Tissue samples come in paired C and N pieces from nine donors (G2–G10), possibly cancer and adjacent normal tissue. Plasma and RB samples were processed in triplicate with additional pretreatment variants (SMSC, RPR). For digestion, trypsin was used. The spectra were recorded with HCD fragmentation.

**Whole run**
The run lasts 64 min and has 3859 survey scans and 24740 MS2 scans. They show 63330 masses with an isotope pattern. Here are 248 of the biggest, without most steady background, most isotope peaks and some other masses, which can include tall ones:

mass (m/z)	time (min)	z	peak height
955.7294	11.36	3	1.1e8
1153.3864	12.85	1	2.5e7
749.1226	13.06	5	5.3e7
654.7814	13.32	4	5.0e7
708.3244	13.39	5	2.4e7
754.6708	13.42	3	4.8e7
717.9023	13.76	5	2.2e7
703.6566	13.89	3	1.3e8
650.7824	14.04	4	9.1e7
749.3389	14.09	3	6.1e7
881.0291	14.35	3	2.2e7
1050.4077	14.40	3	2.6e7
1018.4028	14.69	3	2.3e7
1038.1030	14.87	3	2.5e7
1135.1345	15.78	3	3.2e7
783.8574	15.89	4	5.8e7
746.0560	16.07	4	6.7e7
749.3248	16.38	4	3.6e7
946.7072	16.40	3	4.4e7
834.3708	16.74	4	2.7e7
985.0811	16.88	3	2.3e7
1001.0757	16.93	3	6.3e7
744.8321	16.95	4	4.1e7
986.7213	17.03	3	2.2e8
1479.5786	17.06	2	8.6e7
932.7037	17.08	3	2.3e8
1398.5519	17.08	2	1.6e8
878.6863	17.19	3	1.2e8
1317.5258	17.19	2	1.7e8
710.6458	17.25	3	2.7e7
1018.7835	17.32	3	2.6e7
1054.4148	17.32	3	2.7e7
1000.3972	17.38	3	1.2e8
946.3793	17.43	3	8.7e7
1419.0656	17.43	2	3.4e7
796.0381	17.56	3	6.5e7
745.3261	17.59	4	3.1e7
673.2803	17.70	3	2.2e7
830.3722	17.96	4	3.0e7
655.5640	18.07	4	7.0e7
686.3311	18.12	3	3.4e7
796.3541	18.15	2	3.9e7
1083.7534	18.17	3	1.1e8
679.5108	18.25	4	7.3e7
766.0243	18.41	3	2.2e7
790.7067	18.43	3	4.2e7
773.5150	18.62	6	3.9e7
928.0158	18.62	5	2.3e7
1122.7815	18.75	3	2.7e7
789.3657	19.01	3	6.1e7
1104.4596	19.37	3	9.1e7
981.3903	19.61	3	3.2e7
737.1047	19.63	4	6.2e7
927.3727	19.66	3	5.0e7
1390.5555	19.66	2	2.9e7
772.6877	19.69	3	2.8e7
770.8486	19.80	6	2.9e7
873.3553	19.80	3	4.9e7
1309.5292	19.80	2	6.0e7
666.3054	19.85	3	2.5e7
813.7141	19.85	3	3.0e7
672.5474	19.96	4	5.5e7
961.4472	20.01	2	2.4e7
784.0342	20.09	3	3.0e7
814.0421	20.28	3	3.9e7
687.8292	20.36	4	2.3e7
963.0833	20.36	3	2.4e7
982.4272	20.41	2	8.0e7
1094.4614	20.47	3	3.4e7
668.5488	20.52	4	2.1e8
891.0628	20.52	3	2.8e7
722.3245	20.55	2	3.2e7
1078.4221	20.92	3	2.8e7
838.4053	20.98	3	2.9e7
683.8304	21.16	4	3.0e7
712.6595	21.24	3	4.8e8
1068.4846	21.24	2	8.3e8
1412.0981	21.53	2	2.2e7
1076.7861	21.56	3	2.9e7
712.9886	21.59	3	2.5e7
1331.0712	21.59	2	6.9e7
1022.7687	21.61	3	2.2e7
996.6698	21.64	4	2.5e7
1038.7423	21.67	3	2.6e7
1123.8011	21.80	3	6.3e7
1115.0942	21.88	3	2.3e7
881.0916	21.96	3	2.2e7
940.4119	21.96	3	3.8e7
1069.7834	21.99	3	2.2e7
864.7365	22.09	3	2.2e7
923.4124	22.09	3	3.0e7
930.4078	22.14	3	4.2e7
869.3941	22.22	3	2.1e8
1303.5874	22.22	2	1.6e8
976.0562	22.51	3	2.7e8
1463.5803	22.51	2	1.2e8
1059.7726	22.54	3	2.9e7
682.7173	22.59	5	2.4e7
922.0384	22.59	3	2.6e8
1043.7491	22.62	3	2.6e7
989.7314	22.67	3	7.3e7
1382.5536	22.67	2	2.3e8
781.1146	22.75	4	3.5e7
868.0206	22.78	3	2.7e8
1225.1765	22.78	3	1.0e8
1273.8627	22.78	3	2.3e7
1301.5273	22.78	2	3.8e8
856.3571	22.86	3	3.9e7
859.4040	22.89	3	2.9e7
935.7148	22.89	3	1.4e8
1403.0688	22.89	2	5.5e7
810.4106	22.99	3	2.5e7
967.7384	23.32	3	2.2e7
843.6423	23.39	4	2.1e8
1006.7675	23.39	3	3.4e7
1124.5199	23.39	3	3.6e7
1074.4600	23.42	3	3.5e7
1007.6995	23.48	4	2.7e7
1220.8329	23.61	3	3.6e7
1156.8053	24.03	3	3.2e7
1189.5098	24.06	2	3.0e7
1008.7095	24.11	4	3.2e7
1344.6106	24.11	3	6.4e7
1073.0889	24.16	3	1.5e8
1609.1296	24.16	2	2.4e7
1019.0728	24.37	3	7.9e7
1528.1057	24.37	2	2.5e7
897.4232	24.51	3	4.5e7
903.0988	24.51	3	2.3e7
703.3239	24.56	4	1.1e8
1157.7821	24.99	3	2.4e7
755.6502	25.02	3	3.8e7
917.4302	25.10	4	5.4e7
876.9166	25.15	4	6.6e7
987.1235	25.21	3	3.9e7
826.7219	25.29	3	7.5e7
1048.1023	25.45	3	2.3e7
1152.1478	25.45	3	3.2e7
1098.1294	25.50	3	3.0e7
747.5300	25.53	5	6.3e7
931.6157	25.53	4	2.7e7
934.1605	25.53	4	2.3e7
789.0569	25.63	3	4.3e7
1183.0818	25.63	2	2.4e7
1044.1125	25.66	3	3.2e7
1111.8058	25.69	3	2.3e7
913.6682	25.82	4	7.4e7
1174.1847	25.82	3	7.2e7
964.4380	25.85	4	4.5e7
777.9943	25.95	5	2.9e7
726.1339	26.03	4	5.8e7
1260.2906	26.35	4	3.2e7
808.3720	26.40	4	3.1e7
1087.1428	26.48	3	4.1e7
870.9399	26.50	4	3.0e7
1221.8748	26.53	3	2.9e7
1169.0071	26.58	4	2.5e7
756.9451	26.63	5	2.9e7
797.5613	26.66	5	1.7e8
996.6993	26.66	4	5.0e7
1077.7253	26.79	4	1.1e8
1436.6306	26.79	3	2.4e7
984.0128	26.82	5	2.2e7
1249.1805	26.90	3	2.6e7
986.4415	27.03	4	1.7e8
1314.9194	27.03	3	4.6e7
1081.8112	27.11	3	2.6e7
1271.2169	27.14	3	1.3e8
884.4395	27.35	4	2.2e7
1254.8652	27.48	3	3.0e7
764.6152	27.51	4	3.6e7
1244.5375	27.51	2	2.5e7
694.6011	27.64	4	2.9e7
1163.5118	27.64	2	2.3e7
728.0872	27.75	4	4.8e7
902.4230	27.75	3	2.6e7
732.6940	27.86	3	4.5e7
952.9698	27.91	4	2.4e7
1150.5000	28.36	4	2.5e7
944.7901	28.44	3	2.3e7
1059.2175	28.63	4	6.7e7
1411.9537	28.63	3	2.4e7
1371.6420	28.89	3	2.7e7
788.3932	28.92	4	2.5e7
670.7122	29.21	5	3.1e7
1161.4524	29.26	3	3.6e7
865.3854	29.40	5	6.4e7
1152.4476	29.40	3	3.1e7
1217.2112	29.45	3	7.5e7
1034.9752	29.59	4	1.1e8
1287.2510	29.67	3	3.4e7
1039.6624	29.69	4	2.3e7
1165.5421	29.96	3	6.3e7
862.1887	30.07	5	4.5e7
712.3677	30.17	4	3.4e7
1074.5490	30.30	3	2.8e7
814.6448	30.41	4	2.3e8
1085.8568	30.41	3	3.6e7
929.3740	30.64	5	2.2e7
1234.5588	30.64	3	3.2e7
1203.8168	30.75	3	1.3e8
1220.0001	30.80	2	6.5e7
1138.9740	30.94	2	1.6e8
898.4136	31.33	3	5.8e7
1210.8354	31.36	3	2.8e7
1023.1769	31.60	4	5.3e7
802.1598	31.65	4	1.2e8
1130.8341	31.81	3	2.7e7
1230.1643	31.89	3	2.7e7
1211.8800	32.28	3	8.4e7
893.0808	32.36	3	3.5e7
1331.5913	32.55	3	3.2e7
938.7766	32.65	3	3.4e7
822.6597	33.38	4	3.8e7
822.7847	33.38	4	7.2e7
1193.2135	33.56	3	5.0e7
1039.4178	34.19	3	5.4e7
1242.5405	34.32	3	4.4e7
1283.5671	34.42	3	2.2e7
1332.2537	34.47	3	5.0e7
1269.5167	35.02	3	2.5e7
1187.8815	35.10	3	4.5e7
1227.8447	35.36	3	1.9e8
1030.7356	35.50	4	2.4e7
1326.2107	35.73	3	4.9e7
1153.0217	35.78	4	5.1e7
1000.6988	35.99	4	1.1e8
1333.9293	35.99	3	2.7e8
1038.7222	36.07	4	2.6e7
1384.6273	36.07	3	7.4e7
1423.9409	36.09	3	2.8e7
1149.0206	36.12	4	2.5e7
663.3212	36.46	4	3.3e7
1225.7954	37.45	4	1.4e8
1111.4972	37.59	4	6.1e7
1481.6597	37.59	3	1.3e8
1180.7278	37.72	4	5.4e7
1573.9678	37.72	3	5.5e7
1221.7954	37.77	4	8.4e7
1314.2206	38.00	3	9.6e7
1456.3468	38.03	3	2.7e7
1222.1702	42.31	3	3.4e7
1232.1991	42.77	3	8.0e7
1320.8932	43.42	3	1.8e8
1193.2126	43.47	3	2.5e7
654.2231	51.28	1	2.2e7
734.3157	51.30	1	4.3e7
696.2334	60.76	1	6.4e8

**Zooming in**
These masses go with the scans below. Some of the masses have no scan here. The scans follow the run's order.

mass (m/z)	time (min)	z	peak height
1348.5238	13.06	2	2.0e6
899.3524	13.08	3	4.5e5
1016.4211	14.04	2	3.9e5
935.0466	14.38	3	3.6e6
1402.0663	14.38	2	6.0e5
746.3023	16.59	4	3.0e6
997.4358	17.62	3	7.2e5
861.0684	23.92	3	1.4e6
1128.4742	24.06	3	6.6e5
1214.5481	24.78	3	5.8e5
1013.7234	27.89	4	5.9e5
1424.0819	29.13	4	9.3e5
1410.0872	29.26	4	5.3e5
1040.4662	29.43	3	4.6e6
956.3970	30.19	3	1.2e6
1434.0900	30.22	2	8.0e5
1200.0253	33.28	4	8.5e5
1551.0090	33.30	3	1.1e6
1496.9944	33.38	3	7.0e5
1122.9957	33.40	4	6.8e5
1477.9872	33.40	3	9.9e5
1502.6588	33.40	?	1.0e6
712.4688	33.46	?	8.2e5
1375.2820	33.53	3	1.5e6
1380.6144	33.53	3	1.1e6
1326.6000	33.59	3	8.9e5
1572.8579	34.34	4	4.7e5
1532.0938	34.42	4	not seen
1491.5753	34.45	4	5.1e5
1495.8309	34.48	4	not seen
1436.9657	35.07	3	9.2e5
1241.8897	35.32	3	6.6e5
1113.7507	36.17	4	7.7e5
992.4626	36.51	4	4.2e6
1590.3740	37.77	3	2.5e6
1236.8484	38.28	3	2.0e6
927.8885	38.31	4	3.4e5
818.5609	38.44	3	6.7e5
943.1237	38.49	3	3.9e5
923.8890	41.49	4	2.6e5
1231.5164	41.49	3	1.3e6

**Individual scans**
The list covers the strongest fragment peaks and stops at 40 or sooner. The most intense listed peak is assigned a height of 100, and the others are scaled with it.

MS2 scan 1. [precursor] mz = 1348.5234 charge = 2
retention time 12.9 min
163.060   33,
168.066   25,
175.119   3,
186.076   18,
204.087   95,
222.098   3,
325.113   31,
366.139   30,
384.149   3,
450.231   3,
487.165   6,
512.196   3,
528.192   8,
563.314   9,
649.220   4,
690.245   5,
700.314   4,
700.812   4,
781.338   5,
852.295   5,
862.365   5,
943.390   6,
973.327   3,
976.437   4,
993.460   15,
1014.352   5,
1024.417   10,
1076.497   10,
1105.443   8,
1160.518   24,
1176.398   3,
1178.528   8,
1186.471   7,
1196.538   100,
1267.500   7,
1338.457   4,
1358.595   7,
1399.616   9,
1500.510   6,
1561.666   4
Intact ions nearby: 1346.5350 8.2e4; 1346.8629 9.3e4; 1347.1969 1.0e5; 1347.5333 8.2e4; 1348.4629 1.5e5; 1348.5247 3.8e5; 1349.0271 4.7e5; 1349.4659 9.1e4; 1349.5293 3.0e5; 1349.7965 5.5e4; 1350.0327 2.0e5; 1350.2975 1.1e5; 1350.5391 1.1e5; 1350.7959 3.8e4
Peak assignments:
  175.119 y1
  450.231 y4
  563.314 y5
  168.066 ox HexNAc-2H2O
  186.076 ox HexNAc-H2O
  204.087 ox HexNAc
  366.139 ox HexHexNAc
  528.192 ox Hex2HexNAc
  700.314 Y2++
  781.338 Y3++
  862.365 Y4++
  943.390 Y5++
  993.460 Y0
  1196.538 Y1
  1399.616 Y2
  1561.666 Y3
  700.812 Y2++ isotope
Top candidate: NNSDISSTR plus an N-glycan near 1703 Da; its composition is open 90%

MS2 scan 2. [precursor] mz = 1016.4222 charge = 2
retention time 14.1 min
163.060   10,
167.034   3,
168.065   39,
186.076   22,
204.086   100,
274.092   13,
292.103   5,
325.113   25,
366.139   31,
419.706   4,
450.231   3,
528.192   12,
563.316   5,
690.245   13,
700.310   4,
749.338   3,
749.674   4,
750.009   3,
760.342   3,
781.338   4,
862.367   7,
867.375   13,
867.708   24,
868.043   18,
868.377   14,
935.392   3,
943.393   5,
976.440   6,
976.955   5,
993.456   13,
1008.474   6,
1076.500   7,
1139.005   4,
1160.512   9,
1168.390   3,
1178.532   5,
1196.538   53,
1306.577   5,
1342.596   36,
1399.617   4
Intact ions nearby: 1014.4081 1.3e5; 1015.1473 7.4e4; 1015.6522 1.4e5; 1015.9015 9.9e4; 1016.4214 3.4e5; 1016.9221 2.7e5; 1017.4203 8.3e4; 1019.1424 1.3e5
Peak assignments:
  450.231 y4
  563.316 y5
  168.065 ox HexNAc-2H2O
  186.076 ox HexNAc-H2O
  204.086 ox HexNAc
  366.139 ox HexHexNAc
  528.192 ox Hex2HexNAc
  700.310 Y2++
  781.338 Y3++
  862.367 Y4++
  943.393 Y5++
  993.456 Y0
  1196.538 Y1
  1342.596 Y1+Fuc
  1399.617 Y2
Top candidate: NNSDISSTR plus an N-glycan near 1038 Da; its composition is open 90%

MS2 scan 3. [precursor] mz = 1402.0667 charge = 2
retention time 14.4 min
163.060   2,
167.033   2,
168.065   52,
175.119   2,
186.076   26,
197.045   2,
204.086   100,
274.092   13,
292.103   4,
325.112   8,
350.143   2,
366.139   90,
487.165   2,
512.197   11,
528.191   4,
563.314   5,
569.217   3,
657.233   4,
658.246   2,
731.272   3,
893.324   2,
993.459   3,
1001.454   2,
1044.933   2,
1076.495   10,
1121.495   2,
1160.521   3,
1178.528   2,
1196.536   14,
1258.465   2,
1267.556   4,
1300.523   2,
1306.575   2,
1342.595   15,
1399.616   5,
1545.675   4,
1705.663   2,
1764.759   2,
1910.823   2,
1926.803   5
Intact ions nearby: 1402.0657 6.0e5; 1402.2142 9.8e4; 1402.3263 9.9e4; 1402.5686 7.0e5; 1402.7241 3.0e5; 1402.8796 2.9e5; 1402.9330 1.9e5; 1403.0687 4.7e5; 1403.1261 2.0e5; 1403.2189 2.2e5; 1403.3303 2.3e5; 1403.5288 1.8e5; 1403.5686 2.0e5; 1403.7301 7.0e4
Peak assignments:
  175.119 y1
  563.314 y5
  168.065 ox HexNAc-2H2O
  186.076 ox HexNAc-H2O
  204.086 ox HexNAc
  366.139 ox HexHexNAc
  512.197 ox HexHexNAcFuc
  528.191 ox Hex2HexNAc
  993.459 Y0
  1196.536 Y1
  1342.595 Y1+Fuc
  1399.616 Y2
  1545.675 Y2+Fuc
Top candidate: NNSDISSTR plus an N-glycan near 1810 Da; its composition is open 90%

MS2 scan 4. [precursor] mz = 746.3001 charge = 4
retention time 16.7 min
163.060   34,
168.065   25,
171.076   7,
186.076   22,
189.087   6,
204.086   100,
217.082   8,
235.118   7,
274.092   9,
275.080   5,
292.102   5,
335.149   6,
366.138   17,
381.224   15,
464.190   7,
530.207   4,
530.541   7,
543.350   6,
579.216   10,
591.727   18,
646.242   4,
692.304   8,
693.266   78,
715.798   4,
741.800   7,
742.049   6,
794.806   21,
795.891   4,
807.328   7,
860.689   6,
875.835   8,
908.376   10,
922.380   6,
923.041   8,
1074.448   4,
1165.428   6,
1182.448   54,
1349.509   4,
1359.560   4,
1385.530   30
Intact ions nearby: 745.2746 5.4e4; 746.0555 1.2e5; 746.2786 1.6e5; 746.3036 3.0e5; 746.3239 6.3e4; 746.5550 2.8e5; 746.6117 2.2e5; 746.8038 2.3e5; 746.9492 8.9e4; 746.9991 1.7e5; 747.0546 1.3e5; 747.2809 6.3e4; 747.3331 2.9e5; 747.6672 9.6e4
Peak assignments:
  381.224 y3
  1074.448 y9
  1359.560 y14
  715.798 y15++
  860.689 y31+++
  217.082 b2
  1182.448 b14
  591.727 b14++
  1165.428 b14-NH3
  189.087 a2
  741.800 prec-H2O++++
  742.049 prec-NH3++++
Top candidate: TDN(deam)AGDQHGGGGGGGGGAGAAGGGGGGENYDDPHK 50% / TDNAGDQ(deam)HGGGGGGGGGAGAAGGGGGGENYDDPHK 5%
The doubt is over which residue is modified.

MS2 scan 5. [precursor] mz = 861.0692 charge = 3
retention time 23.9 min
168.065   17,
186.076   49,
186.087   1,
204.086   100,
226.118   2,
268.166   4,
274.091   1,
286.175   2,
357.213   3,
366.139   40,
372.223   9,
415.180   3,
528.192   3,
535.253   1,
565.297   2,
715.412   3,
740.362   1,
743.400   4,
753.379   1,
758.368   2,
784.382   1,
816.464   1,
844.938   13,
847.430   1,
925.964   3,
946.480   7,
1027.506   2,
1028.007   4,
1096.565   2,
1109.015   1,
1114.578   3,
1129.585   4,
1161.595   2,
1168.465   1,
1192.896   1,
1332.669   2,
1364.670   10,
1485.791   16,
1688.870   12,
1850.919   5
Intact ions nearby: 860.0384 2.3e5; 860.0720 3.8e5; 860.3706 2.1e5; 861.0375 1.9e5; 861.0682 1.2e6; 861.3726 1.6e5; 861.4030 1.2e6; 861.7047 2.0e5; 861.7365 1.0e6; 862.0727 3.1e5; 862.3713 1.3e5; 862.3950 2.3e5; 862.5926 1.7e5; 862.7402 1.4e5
Peak assignments: -
Top candidate: none found

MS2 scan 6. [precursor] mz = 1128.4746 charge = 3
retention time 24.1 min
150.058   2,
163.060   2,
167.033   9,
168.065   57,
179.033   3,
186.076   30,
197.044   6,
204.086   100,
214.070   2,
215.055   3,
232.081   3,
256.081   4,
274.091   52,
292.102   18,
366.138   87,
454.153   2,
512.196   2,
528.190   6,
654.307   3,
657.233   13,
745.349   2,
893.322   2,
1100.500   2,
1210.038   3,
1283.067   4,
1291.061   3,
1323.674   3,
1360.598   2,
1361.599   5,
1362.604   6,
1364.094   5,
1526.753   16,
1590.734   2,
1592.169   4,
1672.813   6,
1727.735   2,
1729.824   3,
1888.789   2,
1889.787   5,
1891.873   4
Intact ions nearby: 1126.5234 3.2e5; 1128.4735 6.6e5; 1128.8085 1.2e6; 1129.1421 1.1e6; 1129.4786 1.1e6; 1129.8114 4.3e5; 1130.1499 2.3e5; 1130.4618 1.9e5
Peak assignments: -
Top candidate: no reliable match

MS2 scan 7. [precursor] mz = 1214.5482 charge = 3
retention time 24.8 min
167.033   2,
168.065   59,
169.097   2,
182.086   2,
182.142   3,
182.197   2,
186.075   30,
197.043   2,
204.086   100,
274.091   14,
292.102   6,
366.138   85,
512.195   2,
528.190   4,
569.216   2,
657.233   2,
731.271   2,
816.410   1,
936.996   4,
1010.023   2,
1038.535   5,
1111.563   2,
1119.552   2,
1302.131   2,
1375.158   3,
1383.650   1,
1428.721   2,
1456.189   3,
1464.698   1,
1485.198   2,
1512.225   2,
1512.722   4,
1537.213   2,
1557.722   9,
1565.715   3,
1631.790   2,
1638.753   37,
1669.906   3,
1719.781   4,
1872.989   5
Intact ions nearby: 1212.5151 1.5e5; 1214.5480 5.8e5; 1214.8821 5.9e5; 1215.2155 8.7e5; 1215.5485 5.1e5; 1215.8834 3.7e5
Peak assignments: -
Top candidate: unassigned

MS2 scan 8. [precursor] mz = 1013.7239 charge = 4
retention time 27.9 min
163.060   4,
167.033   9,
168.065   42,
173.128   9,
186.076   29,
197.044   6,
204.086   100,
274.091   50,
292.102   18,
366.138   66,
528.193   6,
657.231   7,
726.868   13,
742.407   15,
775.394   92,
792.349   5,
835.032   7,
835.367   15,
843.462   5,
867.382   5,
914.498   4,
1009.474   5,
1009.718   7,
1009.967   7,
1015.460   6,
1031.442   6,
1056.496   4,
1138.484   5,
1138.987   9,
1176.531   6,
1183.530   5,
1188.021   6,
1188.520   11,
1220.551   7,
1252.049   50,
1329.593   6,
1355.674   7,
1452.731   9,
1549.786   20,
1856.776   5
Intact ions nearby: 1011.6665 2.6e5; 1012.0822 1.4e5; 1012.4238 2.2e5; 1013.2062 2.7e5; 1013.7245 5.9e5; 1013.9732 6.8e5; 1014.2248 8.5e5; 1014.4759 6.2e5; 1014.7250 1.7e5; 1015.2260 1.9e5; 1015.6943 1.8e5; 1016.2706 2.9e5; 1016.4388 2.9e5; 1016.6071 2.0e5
Peak assignments:
  742.407 y6
  843.462 y7
  914.498 y8
  1355.674 y12
  1452.731 y13
  726.868 y13++
  1549.786 y14
  775.394 y14++
  1138.484 b21++
  1188.021 b22++
  792.349 b22+++
  1252.049 b23++
  835.032 b23+++
  867.382 b24+++
  173.128 a2
  1009.474 prec-NH3++++
  835.367 b23+++ isotope
  1009.718 prec-NH3++++ isotope
  1009.967 prec-NH3++++ 2nd isotope
  1138.987 b21++ isotope
  1188.520 b22++ isotope
Top candidate: SLPM(ox)DHPDSSQHGPPFEGQSQVQPPPSQEATPLQQEK 60%

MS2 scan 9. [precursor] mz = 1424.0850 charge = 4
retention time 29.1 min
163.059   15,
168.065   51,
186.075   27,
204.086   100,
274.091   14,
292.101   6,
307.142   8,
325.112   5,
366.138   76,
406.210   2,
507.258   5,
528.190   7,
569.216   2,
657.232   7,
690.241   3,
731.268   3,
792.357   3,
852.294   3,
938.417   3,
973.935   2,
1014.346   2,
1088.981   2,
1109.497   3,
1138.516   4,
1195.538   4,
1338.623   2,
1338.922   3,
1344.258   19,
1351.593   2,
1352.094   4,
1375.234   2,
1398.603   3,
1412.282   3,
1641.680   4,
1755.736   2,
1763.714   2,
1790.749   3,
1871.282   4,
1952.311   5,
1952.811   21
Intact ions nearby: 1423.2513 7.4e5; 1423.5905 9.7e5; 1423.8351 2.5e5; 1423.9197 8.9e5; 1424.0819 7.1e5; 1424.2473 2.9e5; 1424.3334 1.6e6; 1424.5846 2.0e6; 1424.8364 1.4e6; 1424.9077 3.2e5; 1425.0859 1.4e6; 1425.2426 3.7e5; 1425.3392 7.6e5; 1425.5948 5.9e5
Peak assignments: -
Top candidate: none found

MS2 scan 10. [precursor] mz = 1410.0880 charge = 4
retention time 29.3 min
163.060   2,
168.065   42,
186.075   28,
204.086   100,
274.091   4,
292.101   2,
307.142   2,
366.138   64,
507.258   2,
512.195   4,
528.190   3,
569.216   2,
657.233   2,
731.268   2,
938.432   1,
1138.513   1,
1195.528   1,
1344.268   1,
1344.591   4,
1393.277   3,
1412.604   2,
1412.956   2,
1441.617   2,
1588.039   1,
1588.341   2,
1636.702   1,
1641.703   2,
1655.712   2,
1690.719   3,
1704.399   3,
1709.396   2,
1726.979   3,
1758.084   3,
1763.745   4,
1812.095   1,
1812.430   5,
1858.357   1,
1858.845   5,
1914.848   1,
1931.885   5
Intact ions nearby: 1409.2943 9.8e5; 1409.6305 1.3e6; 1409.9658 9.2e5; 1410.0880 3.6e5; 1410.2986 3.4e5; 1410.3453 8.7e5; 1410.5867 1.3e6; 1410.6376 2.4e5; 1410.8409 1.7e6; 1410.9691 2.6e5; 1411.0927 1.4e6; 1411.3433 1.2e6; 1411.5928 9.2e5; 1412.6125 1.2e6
Peak assignments: -
Top candidate: no peptide assigned

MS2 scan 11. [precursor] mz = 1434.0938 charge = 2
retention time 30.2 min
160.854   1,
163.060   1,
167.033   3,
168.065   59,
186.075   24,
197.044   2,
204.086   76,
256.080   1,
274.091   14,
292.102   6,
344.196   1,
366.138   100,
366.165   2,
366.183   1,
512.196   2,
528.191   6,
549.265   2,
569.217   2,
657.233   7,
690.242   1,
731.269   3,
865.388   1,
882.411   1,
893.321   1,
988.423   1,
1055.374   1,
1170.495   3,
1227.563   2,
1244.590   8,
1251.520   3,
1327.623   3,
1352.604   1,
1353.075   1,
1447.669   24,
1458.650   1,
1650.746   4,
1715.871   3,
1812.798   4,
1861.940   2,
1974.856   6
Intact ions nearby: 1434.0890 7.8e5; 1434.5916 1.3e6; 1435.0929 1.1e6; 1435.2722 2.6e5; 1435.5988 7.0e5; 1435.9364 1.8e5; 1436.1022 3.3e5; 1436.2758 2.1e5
Peak assignments:
  549.265 y4
  882.411 b7
  344.196 b3-H2O
  865.388 b7-NH3
  168.065 ox HexNAc-2H2O
  186.075 ox HexNAc-H2O
  204.086 ox HexNAc
  366.138 ox HexHexNAc
  528.191 ox Hex2HexNAc
  1244.590 Y0
  1447.669 Y1
  1650.746 Y2
  1812.798 Y3
  1974.856 Y4
Top candidate: LTFYGNWSEK carrying about 1623 Da of N-glycan of unsettled composition 90%

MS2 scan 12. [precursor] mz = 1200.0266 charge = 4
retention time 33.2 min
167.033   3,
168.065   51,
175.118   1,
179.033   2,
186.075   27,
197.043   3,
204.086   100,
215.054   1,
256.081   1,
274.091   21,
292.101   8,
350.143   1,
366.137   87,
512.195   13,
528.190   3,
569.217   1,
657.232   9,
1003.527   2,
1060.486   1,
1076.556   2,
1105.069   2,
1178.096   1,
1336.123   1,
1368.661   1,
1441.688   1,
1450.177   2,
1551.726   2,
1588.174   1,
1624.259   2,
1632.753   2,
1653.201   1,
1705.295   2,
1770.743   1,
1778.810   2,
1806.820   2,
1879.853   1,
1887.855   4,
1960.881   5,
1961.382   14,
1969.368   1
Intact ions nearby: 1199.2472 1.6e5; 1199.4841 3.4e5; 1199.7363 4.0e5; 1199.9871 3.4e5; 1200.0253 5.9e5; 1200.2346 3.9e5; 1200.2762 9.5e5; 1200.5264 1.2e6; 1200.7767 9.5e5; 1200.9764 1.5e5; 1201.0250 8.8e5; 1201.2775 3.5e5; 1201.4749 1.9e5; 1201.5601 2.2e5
Peak assignments: -
Top candidate: no reliable match

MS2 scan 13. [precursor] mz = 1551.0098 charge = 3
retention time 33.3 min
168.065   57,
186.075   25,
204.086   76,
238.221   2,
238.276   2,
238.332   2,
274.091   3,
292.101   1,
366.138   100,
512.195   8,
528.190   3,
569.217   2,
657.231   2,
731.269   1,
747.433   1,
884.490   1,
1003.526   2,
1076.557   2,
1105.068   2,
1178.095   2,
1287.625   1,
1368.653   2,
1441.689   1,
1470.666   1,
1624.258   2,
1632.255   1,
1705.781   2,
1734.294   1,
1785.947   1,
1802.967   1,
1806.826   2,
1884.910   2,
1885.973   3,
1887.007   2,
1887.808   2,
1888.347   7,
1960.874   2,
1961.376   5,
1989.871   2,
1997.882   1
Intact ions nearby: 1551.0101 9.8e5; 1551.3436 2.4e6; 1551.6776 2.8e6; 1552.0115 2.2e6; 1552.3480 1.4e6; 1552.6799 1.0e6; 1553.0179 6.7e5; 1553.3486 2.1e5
Peak assignments: -
Top candidate: no confident match

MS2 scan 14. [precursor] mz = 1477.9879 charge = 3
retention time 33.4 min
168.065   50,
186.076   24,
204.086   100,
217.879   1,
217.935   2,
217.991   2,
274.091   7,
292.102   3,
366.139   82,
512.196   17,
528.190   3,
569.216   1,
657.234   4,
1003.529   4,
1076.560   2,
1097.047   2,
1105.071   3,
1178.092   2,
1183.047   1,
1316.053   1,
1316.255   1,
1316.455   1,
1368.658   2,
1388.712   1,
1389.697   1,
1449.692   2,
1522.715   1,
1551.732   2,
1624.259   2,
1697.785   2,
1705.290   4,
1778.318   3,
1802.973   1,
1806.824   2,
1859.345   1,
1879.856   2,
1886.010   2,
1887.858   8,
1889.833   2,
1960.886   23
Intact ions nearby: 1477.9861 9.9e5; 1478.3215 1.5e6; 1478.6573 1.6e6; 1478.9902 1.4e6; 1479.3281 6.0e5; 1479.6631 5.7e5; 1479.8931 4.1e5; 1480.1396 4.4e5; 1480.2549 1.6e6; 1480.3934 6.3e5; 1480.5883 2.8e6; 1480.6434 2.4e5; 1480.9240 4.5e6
Peak assignments: -
Top candidate: unknown

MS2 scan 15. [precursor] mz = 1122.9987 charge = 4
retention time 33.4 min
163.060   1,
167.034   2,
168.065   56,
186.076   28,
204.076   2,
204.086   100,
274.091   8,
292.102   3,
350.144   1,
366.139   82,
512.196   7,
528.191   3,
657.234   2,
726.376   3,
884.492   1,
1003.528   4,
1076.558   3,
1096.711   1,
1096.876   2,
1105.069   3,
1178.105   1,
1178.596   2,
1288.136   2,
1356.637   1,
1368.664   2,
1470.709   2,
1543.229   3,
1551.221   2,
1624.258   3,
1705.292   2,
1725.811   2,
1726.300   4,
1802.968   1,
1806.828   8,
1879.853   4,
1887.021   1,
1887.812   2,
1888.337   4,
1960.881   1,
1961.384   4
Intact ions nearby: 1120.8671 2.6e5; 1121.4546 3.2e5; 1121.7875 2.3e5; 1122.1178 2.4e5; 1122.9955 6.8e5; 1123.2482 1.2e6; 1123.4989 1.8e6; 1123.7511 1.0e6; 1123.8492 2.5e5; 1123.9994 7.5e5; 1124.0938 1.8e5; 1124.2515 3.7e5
Peak assignments: -
Top candidate: unassigned

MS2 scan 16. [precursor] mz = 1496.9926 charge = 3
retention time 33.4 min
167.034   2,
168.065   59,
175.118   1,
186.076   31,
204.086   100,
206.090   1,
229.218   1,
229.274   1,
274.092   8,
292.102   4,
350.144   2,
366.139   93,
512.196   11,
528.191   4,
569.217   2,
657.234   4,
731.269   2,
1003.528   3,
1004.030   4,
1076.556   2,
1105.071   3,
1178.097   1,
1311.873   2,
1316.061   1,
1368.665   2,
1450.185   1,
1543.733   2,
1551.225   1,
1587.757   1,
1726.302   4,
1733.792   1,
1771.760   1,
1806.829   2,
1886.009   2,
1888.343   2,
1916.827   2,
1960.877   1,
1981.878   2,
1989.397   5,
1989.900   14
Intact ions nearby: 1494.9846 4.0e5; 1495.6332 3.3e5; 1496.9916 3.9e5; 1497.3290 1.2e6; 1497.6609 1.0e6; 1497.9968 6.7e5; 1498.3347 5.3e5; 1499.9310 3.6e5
Peak assignments: -
Top candidate: no peptide assigned

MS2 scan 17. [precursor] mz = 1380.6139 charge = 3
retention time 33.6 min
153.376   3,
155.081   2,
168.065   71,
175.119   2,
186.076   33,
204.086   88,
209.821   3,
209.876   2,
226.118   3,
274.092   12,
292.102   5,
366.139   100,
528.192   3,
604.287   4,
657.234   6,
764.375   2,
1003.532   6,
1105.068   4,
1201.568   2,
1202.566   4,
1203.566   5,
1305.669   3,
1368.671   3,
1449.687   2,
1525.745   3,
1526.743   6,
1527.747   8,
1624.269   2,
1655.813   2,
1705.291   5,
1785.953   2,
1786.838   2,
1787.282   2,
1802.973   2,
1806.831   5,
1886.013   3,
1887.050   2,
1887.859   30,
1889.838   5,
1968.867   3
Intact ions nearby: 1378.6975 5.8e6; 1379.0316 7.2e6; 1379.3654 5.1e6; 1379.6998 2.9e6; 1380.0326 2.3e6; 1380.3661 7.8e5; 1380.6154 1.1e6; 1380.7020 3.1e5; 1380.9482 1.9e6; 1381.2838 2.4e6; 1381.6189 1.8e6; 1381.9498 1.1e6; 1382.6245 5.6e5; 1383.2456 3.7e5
Peak assignments: -
Top candidate: no peptide assigned

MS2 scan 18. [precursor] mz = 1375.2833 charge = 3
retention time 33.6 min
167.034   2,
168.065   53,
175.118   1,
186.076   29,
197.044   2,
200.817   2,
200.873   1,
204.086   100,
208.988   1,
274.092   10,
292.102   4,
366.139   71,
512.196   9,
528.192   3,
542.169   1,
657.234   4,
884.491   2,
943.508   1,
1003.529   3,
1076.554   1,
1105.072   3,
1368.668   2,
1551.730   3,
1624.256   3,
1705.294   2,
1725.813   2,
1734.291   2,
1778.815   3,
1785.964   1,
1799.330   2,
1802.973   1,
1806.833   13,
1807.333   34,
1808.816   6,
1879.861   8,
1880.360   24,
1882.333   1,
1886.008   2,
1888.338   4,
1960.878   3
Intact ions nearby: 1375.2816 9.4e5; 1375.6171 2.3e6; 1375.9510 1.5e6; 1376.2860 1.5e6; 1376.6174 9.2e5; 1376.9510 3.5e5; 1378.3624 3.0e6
Peak assignments: -
Top candidate: unassigned

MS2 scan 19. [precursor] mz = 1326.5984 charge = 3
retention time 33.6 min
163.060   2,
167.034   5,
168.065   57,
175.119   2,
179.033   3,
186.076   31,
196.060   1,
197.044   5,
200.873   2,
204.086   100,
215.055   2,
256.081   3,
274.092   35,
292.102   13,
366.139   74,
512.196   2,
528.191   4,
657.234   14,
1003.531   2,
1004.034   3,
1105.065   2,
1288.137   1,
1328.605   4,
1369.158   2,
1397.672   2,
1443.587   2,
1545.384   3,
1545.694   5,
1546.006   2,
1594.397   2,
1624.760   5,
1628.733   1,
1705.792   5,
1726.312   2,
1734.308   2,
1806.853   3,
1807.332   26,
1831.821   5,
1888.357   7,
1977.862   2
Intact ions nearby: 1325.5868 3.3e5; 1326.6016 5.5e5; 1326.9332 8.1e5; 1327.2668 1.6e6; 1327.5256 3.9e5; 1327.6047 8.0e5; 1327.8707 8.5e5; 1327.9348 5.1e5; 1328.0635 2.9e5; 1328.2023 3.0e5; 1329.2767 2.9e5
Peak assignments: -
Top candidate: unidentified

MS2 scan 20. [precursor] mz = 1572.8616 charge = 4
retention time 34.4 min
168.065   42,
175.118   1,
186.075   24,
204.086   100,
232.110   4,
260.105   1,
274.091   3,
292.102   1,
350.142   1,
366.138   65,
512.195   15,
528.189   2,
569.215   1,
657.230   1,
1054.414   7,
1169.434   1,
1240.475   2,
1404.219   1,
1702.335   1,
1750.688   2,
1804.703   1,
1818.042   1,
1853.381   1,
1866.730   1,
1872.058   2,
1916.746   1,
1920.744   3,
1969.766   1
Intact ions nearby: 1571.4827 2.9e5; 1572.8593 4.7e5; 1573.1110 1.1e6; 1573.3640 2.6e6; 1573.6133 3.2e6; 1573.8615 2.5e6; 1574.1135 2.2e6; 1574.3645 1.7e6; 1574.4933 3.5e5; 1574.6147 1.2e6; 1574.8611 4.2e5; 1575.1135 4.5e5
Peak assignments: -
Top candidate: not identified

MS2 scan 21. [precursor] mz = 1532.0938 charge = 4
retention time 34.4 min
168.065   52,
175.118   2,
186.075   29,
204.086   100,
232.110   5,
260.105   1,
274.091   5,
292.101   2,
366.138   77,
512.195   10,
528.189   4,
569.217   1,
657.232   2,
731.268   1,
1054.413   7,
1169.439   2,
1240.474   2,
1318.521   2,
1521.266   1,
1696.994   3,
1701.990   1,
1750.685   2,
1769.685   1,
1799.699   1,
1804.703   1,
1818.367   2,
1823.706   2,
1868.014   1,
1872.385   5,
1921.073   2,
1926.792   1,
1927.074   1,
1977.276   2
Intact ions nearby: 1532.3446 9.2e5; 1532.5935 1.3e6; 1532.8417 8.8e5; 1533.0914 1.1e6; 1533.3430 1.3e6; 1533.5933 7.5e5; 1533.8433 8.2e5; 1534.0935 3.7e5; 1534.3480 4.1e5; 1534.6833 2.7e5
Peak assignments: -
Top candidate: no reliable match

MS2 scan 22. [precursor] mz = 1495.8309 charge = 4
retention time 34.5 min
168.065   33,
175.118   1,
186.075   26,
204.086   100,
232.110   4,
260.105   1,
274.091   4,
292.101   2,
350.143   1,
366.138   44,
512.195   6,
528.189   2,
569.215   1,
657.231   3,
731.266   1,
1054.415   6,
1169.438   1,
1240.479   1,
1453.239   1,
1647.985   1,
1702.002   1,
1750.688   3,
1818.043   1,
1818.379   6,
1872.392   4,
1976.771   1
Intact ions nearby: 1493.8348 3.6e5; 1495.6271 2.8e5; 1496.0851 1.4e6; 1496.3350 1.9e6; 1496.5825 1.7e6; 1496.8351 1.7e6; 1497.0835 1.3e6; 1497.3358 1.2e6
Peak assignments: -
Top candidate: unknown

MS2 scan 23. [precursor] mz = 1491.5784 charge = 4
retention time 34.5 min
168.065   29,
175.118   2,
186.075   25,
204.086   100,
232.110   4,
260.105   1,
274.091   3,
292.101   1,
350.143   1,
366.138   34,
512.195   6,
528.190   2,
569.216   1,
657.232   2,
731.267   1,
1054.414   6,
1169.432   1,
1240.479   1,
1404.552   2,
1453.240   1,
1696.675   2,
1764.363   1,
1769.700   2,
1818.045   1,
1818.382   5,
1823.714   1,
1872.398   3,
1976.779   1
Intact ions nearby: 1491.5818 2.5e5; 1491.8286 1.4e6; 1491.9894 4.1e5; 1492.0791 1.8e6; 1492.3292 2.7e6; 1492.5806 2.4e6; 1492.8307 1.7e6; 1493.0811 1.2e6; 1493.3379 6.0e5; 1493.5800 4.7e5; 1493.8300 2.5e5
Peak assignments: -
Top candidate: unidentified

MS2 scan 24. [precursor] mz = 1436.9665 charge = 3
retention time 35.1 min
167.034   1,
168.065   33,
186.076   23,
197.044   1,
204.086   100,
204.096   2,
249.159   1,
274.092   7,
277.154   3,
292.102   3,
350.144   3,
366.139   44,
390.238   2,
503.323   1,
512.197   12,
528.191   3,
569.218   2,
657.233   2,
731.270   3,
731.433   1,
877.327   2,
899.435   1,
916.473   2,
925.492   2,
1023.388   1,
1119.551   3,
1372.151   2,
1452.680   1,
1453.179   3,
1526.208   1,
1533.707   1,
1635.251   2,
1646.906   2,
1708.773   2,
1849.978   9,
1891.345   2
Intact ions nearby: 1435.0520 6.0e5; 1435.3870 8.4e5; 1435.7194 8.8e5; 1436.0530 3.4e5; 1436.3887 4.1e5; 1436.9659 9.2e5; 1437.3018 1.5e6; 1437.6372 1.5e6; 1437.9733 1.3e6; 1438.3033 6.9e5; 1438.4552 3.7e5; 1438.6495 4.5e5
Peak assignments:
  916.473 y9
  277.154 b2
  390.238 b3
  503.323 b4
  731.433 b6
  249.159 a2
  168.065 ox HexNAc-2H2O
  186.076 ox HexNAc-H2O
  204.086 ox HexNAc
  366.139 ox HexHexNAc
  512.197 ox HexHexNAcFuc
  528.191 ox Hex2HexNAc
  925.492 Y1++
  1646.906 Y0
  1849.978 Y1
Top candidate: YIIILDPAISGNETK plus an N-glycan near 2661 Da; its composition is open, taking the precursor as the M+1 isotope peak 90%

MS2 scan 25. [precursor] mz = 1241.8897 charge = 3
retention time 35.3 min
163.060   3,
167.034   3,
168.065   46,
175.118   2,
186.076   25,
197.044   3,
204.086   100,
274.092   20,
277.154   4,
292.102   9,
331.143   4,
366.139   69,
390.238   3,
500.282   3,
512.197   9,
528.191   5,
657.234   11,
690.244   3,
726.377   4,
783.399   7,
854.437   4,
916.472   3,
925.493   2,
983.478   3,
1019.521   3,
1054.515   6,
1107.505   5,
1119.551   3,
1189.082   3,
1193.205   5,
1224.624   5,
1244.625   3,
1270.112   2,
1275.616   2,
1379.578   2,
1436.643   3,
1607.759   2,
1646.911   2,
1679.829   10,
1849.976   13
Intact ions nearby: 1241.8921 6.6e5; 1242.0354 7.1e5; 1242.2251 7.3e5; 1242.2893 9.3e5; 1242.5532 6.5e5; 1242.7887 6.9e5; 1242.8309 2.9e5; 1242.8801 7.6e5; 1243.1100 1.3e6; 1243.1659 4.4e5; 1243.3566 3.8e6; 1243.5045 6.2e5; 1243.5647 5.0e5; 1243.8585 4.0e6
Peak assignments:
  916.472 y9
  277.154 b2
  390.238 b3
  168.065 ox HexNAc-2H2O
  186.076 ox HexNAc-H2O
  204.086 ox HexNAc
  366.139 ox HexHexNAc
  512.197 ox HexHexNAcFuc
  528.191 ox Hex2HexNAc
  925.493 Y1++
  1189.082 Y4++
  1270.112 Y5++
  1646.911 Y0
  1849.976 Y1
Top candidate: YIIILDPAISGNETK carrying about 2077 Da of N-glycan of unsettled composition 90%

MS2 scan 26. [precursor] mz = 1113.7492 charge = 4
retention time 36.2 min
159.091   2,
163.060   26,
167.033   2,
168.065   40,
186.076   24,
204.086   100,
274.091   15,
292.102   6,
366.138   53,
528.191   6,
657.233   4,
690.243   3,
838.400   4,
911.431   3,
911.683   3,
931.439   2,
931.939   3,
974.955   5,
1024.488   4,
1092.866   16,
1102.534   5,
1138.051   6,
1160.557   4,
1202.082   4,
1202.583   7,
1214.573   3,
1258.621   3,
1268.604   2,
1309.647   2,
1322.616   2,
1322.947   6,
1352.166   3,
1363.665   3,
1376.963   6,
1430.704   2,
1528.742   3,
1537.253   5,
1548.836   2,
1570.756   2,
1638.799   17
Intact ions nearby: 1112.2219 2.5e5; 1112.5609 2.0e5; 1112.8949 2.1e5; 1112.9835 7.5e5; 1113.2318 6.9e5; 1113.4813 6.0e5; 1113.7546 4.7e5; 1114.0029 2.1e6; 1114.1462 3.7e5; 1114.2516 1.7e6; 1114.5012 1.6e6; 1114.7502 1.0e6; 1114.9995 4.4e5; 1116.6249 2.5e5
Peak assignments:
  838.400 y15++
  931.439 y16++
  974.955 y17++
  1024.488 y18++
  1102.534 y20++
  1138.051 y21++
  1202.082 y22++
  1258.621 y23++
  1430.704 y26++
  168.065 ox HexNAc-2H2O
  186.076 ox HexNAc-H2O
  204.086 ox HexNAc
  366.138 ox HexHexNAc
  528.191 ox Hex2HexNAc
  1092.866 Y1+++
  1160.557 Y2+++
  1214.573 Y3+++
  1322.616 Y5+++
  1537.253 Y0++
  1638.799 Y1++
  159.091 W immonium
  931.939 y16++ isotope
  1202.583 y22++ isotope
  1322.947 Y5+++ isotope
Top candidate: VNGTWLQAGVVSWGEGC(cam)AQPNRPGIYTR carrying about 1378 Da of N-glycan of unsettled composition 90%

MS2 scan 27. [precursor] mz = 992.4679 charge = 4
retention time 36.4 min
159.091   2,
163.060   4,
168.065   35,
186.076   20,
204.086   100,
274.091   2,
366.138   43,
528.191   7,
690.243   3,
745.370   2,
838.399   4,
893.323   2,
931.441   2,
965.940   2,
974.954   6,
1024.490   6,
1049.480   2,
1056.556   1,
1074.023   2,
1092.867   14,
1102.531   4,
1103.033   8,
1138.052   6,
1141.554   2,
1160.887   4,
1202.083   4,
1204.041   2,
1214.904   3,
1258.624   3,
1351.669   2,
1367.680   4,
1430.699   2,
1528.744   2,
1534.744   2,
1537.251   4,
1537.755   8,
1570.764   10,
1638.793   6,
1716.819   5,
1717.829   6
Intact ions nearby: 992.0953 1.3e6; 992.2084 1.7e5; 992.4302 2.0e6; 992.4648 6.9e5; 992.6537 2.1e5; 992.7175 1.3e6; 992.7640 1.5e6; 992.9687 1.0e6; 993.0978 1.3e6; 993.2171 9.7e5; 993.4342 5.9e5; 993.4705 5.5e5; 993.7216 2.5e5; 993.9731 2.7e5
Peak assignments:
  745.370 y13++
  838.399 y15++
  931.441 y16++
  974.954 y17++
  1024.490 y18++
  1074.023 y19++
  1102.531 y20++
  1138.052 y21++
  1202.083 y22++
  1258.624 y23++
  1351.669 y24++
  1430.699 y26++
  1056.556 y9-NH3
  168.065 ox HexNAc-2H2O
  186.076 ox HexNAc-H2O
  204.086 ox HexNAc
  366.138 ox HexHexNAc
  528.191 ox Hex2HexNAc
  1092.867 Y1+++
  1537.251 Y0++
  1638.793 Y1++
  159.091 W immonium
  1103.033 y20++ isotope
  1537.755 Y0++ isotope
Top candidate: VNGTWLQAGVVSWGEGC(cam)AQPNRPGIYTR with an N-glycan of about 892 Da, composition not settled, taking the precursor as the M+1 isotope peak 90%

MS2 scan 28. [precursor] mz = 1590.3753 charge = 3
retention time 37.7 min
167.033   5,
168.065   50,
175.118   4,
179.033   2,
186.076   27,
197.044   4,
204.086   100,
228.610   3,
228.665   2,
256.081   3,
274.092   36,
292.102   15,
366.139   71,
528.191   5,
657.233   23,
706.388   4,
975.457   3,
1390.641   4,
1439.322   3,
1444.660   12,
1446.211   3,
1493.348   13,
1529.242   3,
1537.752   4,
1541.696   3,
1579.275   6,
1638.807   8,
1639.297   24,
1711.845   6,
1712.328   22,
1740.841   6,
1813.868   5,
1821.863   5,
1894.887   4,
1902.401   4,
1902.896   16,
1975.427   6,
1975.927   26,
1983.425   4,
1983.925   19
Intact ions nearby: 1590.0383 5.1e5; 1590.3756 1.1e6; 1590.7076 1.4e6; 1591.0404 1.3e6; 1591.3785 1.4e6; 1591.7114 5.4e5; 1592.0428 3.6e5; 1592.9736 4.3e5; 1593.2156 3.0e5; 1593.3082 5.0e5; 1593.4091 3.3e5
Peak assignments: -
Top candidate: no reliable match

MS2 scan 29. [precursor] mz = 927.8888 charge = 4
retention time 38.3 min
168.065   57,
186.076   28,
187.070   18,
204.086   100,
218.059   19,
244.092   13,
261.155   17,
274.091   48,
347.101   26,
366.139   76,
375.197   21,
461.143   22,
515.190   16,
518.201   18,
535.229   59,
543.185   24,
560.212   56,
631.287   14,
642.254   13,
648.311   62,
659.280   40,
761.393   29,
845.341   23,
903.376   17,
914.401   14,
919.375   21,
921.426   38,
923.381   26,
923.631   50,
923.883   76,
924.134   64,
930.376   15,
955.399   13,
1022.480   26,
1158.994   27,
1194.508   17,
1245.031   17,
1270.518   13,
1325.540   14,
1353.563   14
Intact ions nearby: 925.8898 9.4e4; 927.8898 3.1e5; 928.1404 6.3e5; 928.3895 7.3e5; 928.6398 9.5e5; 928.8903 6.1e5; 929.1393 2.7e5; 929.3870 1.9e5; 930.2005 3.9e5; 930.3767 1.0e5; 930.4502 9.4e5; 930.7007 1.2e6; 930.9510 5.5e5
Peak assignments:
  261.155 y2
  375.197 y3
  535.229 y4
  648.311 y5
  761.393 y6
  921.426 y7
  1022.480 y8
  914.401 y14++
  1158.994 y18++
  1194.508 y19++
  1245.031 y20++
  1353.563 y22++
  955.399 y24+++
  218.059 b2
  347.101 b3
  461.143 b4
  560.212 b5
  659.280 b6
  845.341 b8
  518.201 y4-NH3
  631.287 y5-NH3
  543.185 b5-NH3
  642.254 b6-NH3
  923.381 prec-H2O++++
  923.631 prec-NH3++++
  187.070 int(GE)
  244.092 int(EN)
  923.883 prec-NH3++++ isotope
  924.134 prec-NH3++++ 2nd isotope
Top candidate: C(cam)GENVVGEGTGC(cam)TAM(ox)DQVFHVDC(cam)FTC(cam)IIC(cam)NNK 99%

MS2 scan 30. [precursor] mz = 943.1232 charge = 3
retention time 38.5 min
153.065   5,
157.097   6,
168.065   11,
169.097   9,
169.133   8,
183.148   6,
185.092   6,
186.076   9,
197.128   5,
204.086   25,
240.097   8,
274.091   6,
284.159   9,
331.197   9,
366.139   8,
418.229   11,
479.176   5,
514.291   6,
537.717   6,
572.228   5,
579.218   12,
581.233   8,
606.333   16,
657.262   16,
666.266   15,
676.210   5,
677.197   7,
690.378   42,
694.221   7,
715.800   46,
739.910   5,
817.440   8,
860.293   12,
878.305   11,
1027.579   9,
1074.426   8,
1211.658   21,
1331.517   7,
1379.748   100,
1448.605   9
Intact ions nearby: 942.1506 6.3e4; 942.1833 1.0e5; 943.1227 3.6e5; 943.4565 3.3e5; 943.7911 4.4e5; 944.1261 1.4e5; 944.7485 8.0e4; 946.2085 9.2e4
Peak assignments:
  331.197 y3
  418.229 y4
  817.440 y9
  1027.579 y11
  514.291 y11++
  1211.658 y13
  606.333 y13++
  1379.748 y15
  690.378 y15++
  739.910 y16++
  694.221 b5
  878.305 b7
  1074.426 b9
  1448.605 b13
  157.097 y3-H2O++
  676.210 b5-H2O
  677.197 b5-NH3
  860.293 b7-H2O
  1331.517 b12-H2O
  169.097 int(PA)
  169.133 int(PV-CO)
  185.092 int(PS)
  197.128 int(PV)
  284.159 int(SPV)
Top candidate: QPS(ph)WDPSPVSSTVPAPSPLSAAAVSPSK 80%

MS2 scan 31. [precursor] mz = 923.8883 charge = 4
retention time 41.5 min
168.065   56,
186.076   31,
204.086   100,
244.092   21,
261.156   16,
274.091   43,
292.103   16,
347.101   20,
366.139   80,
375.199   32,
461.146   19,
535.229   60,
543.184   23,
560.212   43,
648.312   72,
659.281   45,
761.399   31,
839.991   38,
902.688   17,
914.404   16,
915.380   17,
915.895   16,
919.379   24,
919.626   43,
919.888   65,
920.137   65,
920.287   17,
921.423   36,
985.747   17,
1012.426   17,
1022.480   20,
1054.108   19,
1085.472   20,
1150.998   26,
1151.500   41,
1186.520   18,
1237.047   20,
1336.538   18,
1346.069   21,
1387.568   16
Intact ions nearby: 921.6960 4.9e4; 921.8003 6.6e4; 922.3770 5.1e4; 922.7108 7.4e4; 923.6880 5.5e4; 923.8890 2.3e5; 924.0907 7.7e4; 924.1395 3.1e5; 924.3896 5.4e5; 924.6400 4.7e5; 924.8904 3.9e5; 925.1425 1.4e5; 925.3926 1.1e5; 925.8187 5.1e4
Relative to scan 29, the neutral mass is about 16.00 Da lighter. Recurring here: scan 29's y2, y3, y4, y5, y6, y7, y8 and y14++. Shifted by that mass, divided by the ion's charge: scan 29's y18++ to 1150.998, y19++ to 1186.520, y20++ to 1237.047.
Peak assignments:
  261.156 y2
  375.199 y3
  535.229 y4
  648.312 y5
  761.399 y6
  921.423 y7
  1022.480 y8
  914.404 y14++
  1085.472 y17++
  1150.998 y18++
  1186.520 y19++
  1237.047 y20++
  347.101 b3
  461.146 b4
  560.212 b5
  659.281 b6
  1387.568 y23-NH3++
  543.184 b5-NH3
  919.379 prec-H2O++++
  919.626 prec-NH3++++
  244.092 int(EN)
  1151.500 y18++ isotope
Top candidate: C(cam)GENVVGEGTGC(cam)TAMDQVFHVDC(cam)FTC(cam)IIC(cam)NNK 99%

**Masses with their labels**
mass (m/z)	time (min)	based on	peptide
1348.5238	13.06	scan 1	NNSDISSTR carrying about 1703 Da of N-glycan of unsettled composition
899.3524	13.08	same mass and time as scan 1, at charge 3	NNSDISSTR carrying about 1703 Da of N-glycan of unsettled composition
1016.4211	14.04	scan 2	NNSDISSTR, glycosylated (about 1038 Da of glycan, composition uncertain)
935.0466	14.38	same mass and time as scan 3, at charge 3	NNSDISSTR carrying about 1810 Da of N-glycan of unsettled composition
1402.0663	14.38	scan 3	NNSDISSTR carrying about 1810 Da of N-glycan of unsettled composition
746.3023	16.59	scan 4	TDN(deam)AGDQHGGGGGGGGGAGAAGGGGGGENYDDPHK (uncertain)
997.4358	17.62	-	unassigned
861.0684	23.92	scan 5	unassigned
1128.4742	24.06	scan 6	unassigned
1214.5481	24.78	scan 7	unassigned
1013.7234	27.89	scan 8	SLPM(ox)DHPDSSQHGPPFEGQSQVQPPPSQEATPLQQEK (uncertain)
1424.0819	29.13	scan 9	unassigned
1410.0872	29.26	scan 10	unassigned
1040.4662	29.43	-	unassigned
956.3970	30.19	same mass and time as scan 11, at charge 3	LTFYGNWSEK plus an N-glycan near 1623 Da; its composition is open
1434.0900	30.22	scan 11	LTFYGNWSEK, glycosylated (about 1623 Da of glycan, composition uncertain)
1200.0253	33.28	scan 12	unassigned
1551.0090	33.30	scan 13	unassigned
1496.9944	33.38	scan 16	unassigned
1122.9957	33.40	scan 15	unassigned
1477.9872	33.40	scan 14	unassigned
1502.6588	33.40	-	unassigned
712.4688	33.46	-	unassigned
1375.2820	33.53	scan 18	unassigned
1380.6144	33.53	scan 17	unassigned
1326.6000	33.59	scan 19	unassigned
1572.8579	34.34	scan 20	unassigned
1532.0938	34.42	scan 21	unassigned
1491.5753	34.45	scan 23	unassigned
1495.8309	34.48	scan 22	unassigned
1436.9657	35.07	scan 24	YIIILDPAISGNETK plus an N-glycan near 2661 Da; its composition is open, taking the precursor as the M+1 isotope peak
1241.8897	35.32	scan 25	YIIILDPAISGNETK with an N-glycan of about 2077 Da, composition not settled
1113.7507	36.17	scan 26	VNGTWLQAGVVSWGEGC(cam)AQPNRPGIYTR plus an N-glycan near 1378 Da; its composition is open
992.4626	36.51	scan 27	VNGTWLQAGVVSWGEGC(cam)AQPNRPGIYTR plus an N-glycan near 892 Da; its composition is open, taking the precursor as the M+1 isotope peak
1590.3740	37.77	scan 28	unassigned
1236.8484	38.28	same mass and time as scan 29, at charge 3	C(cam)GENVVGEGTGC(cam)TAM(ox)DQVFHVDC(cam)FTC(cam)IIC(cam)NNK
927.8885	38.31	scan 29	C(cam)GENVVGEGTGC(cam)TAM(ox)DQVFHVDC(cam)FTC(cam)IIC(cam)NNK
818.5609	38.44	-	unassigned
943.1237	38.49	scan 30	QPS(ph)WDPSPVSSTVPAPSPLSAAAVSPSK (uncertain)
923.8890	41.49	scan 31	C(cam)GENVVGEGTGC(cam)TAMDQVFHVDC(cam)FTC(cam)IIC(cam)NNK
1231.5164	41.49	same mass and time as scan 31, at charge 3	C(cam)GENVVGEGTGC(cam)TAMDQVFHVDC(cam)FTC(cam)IIC(cam)NNK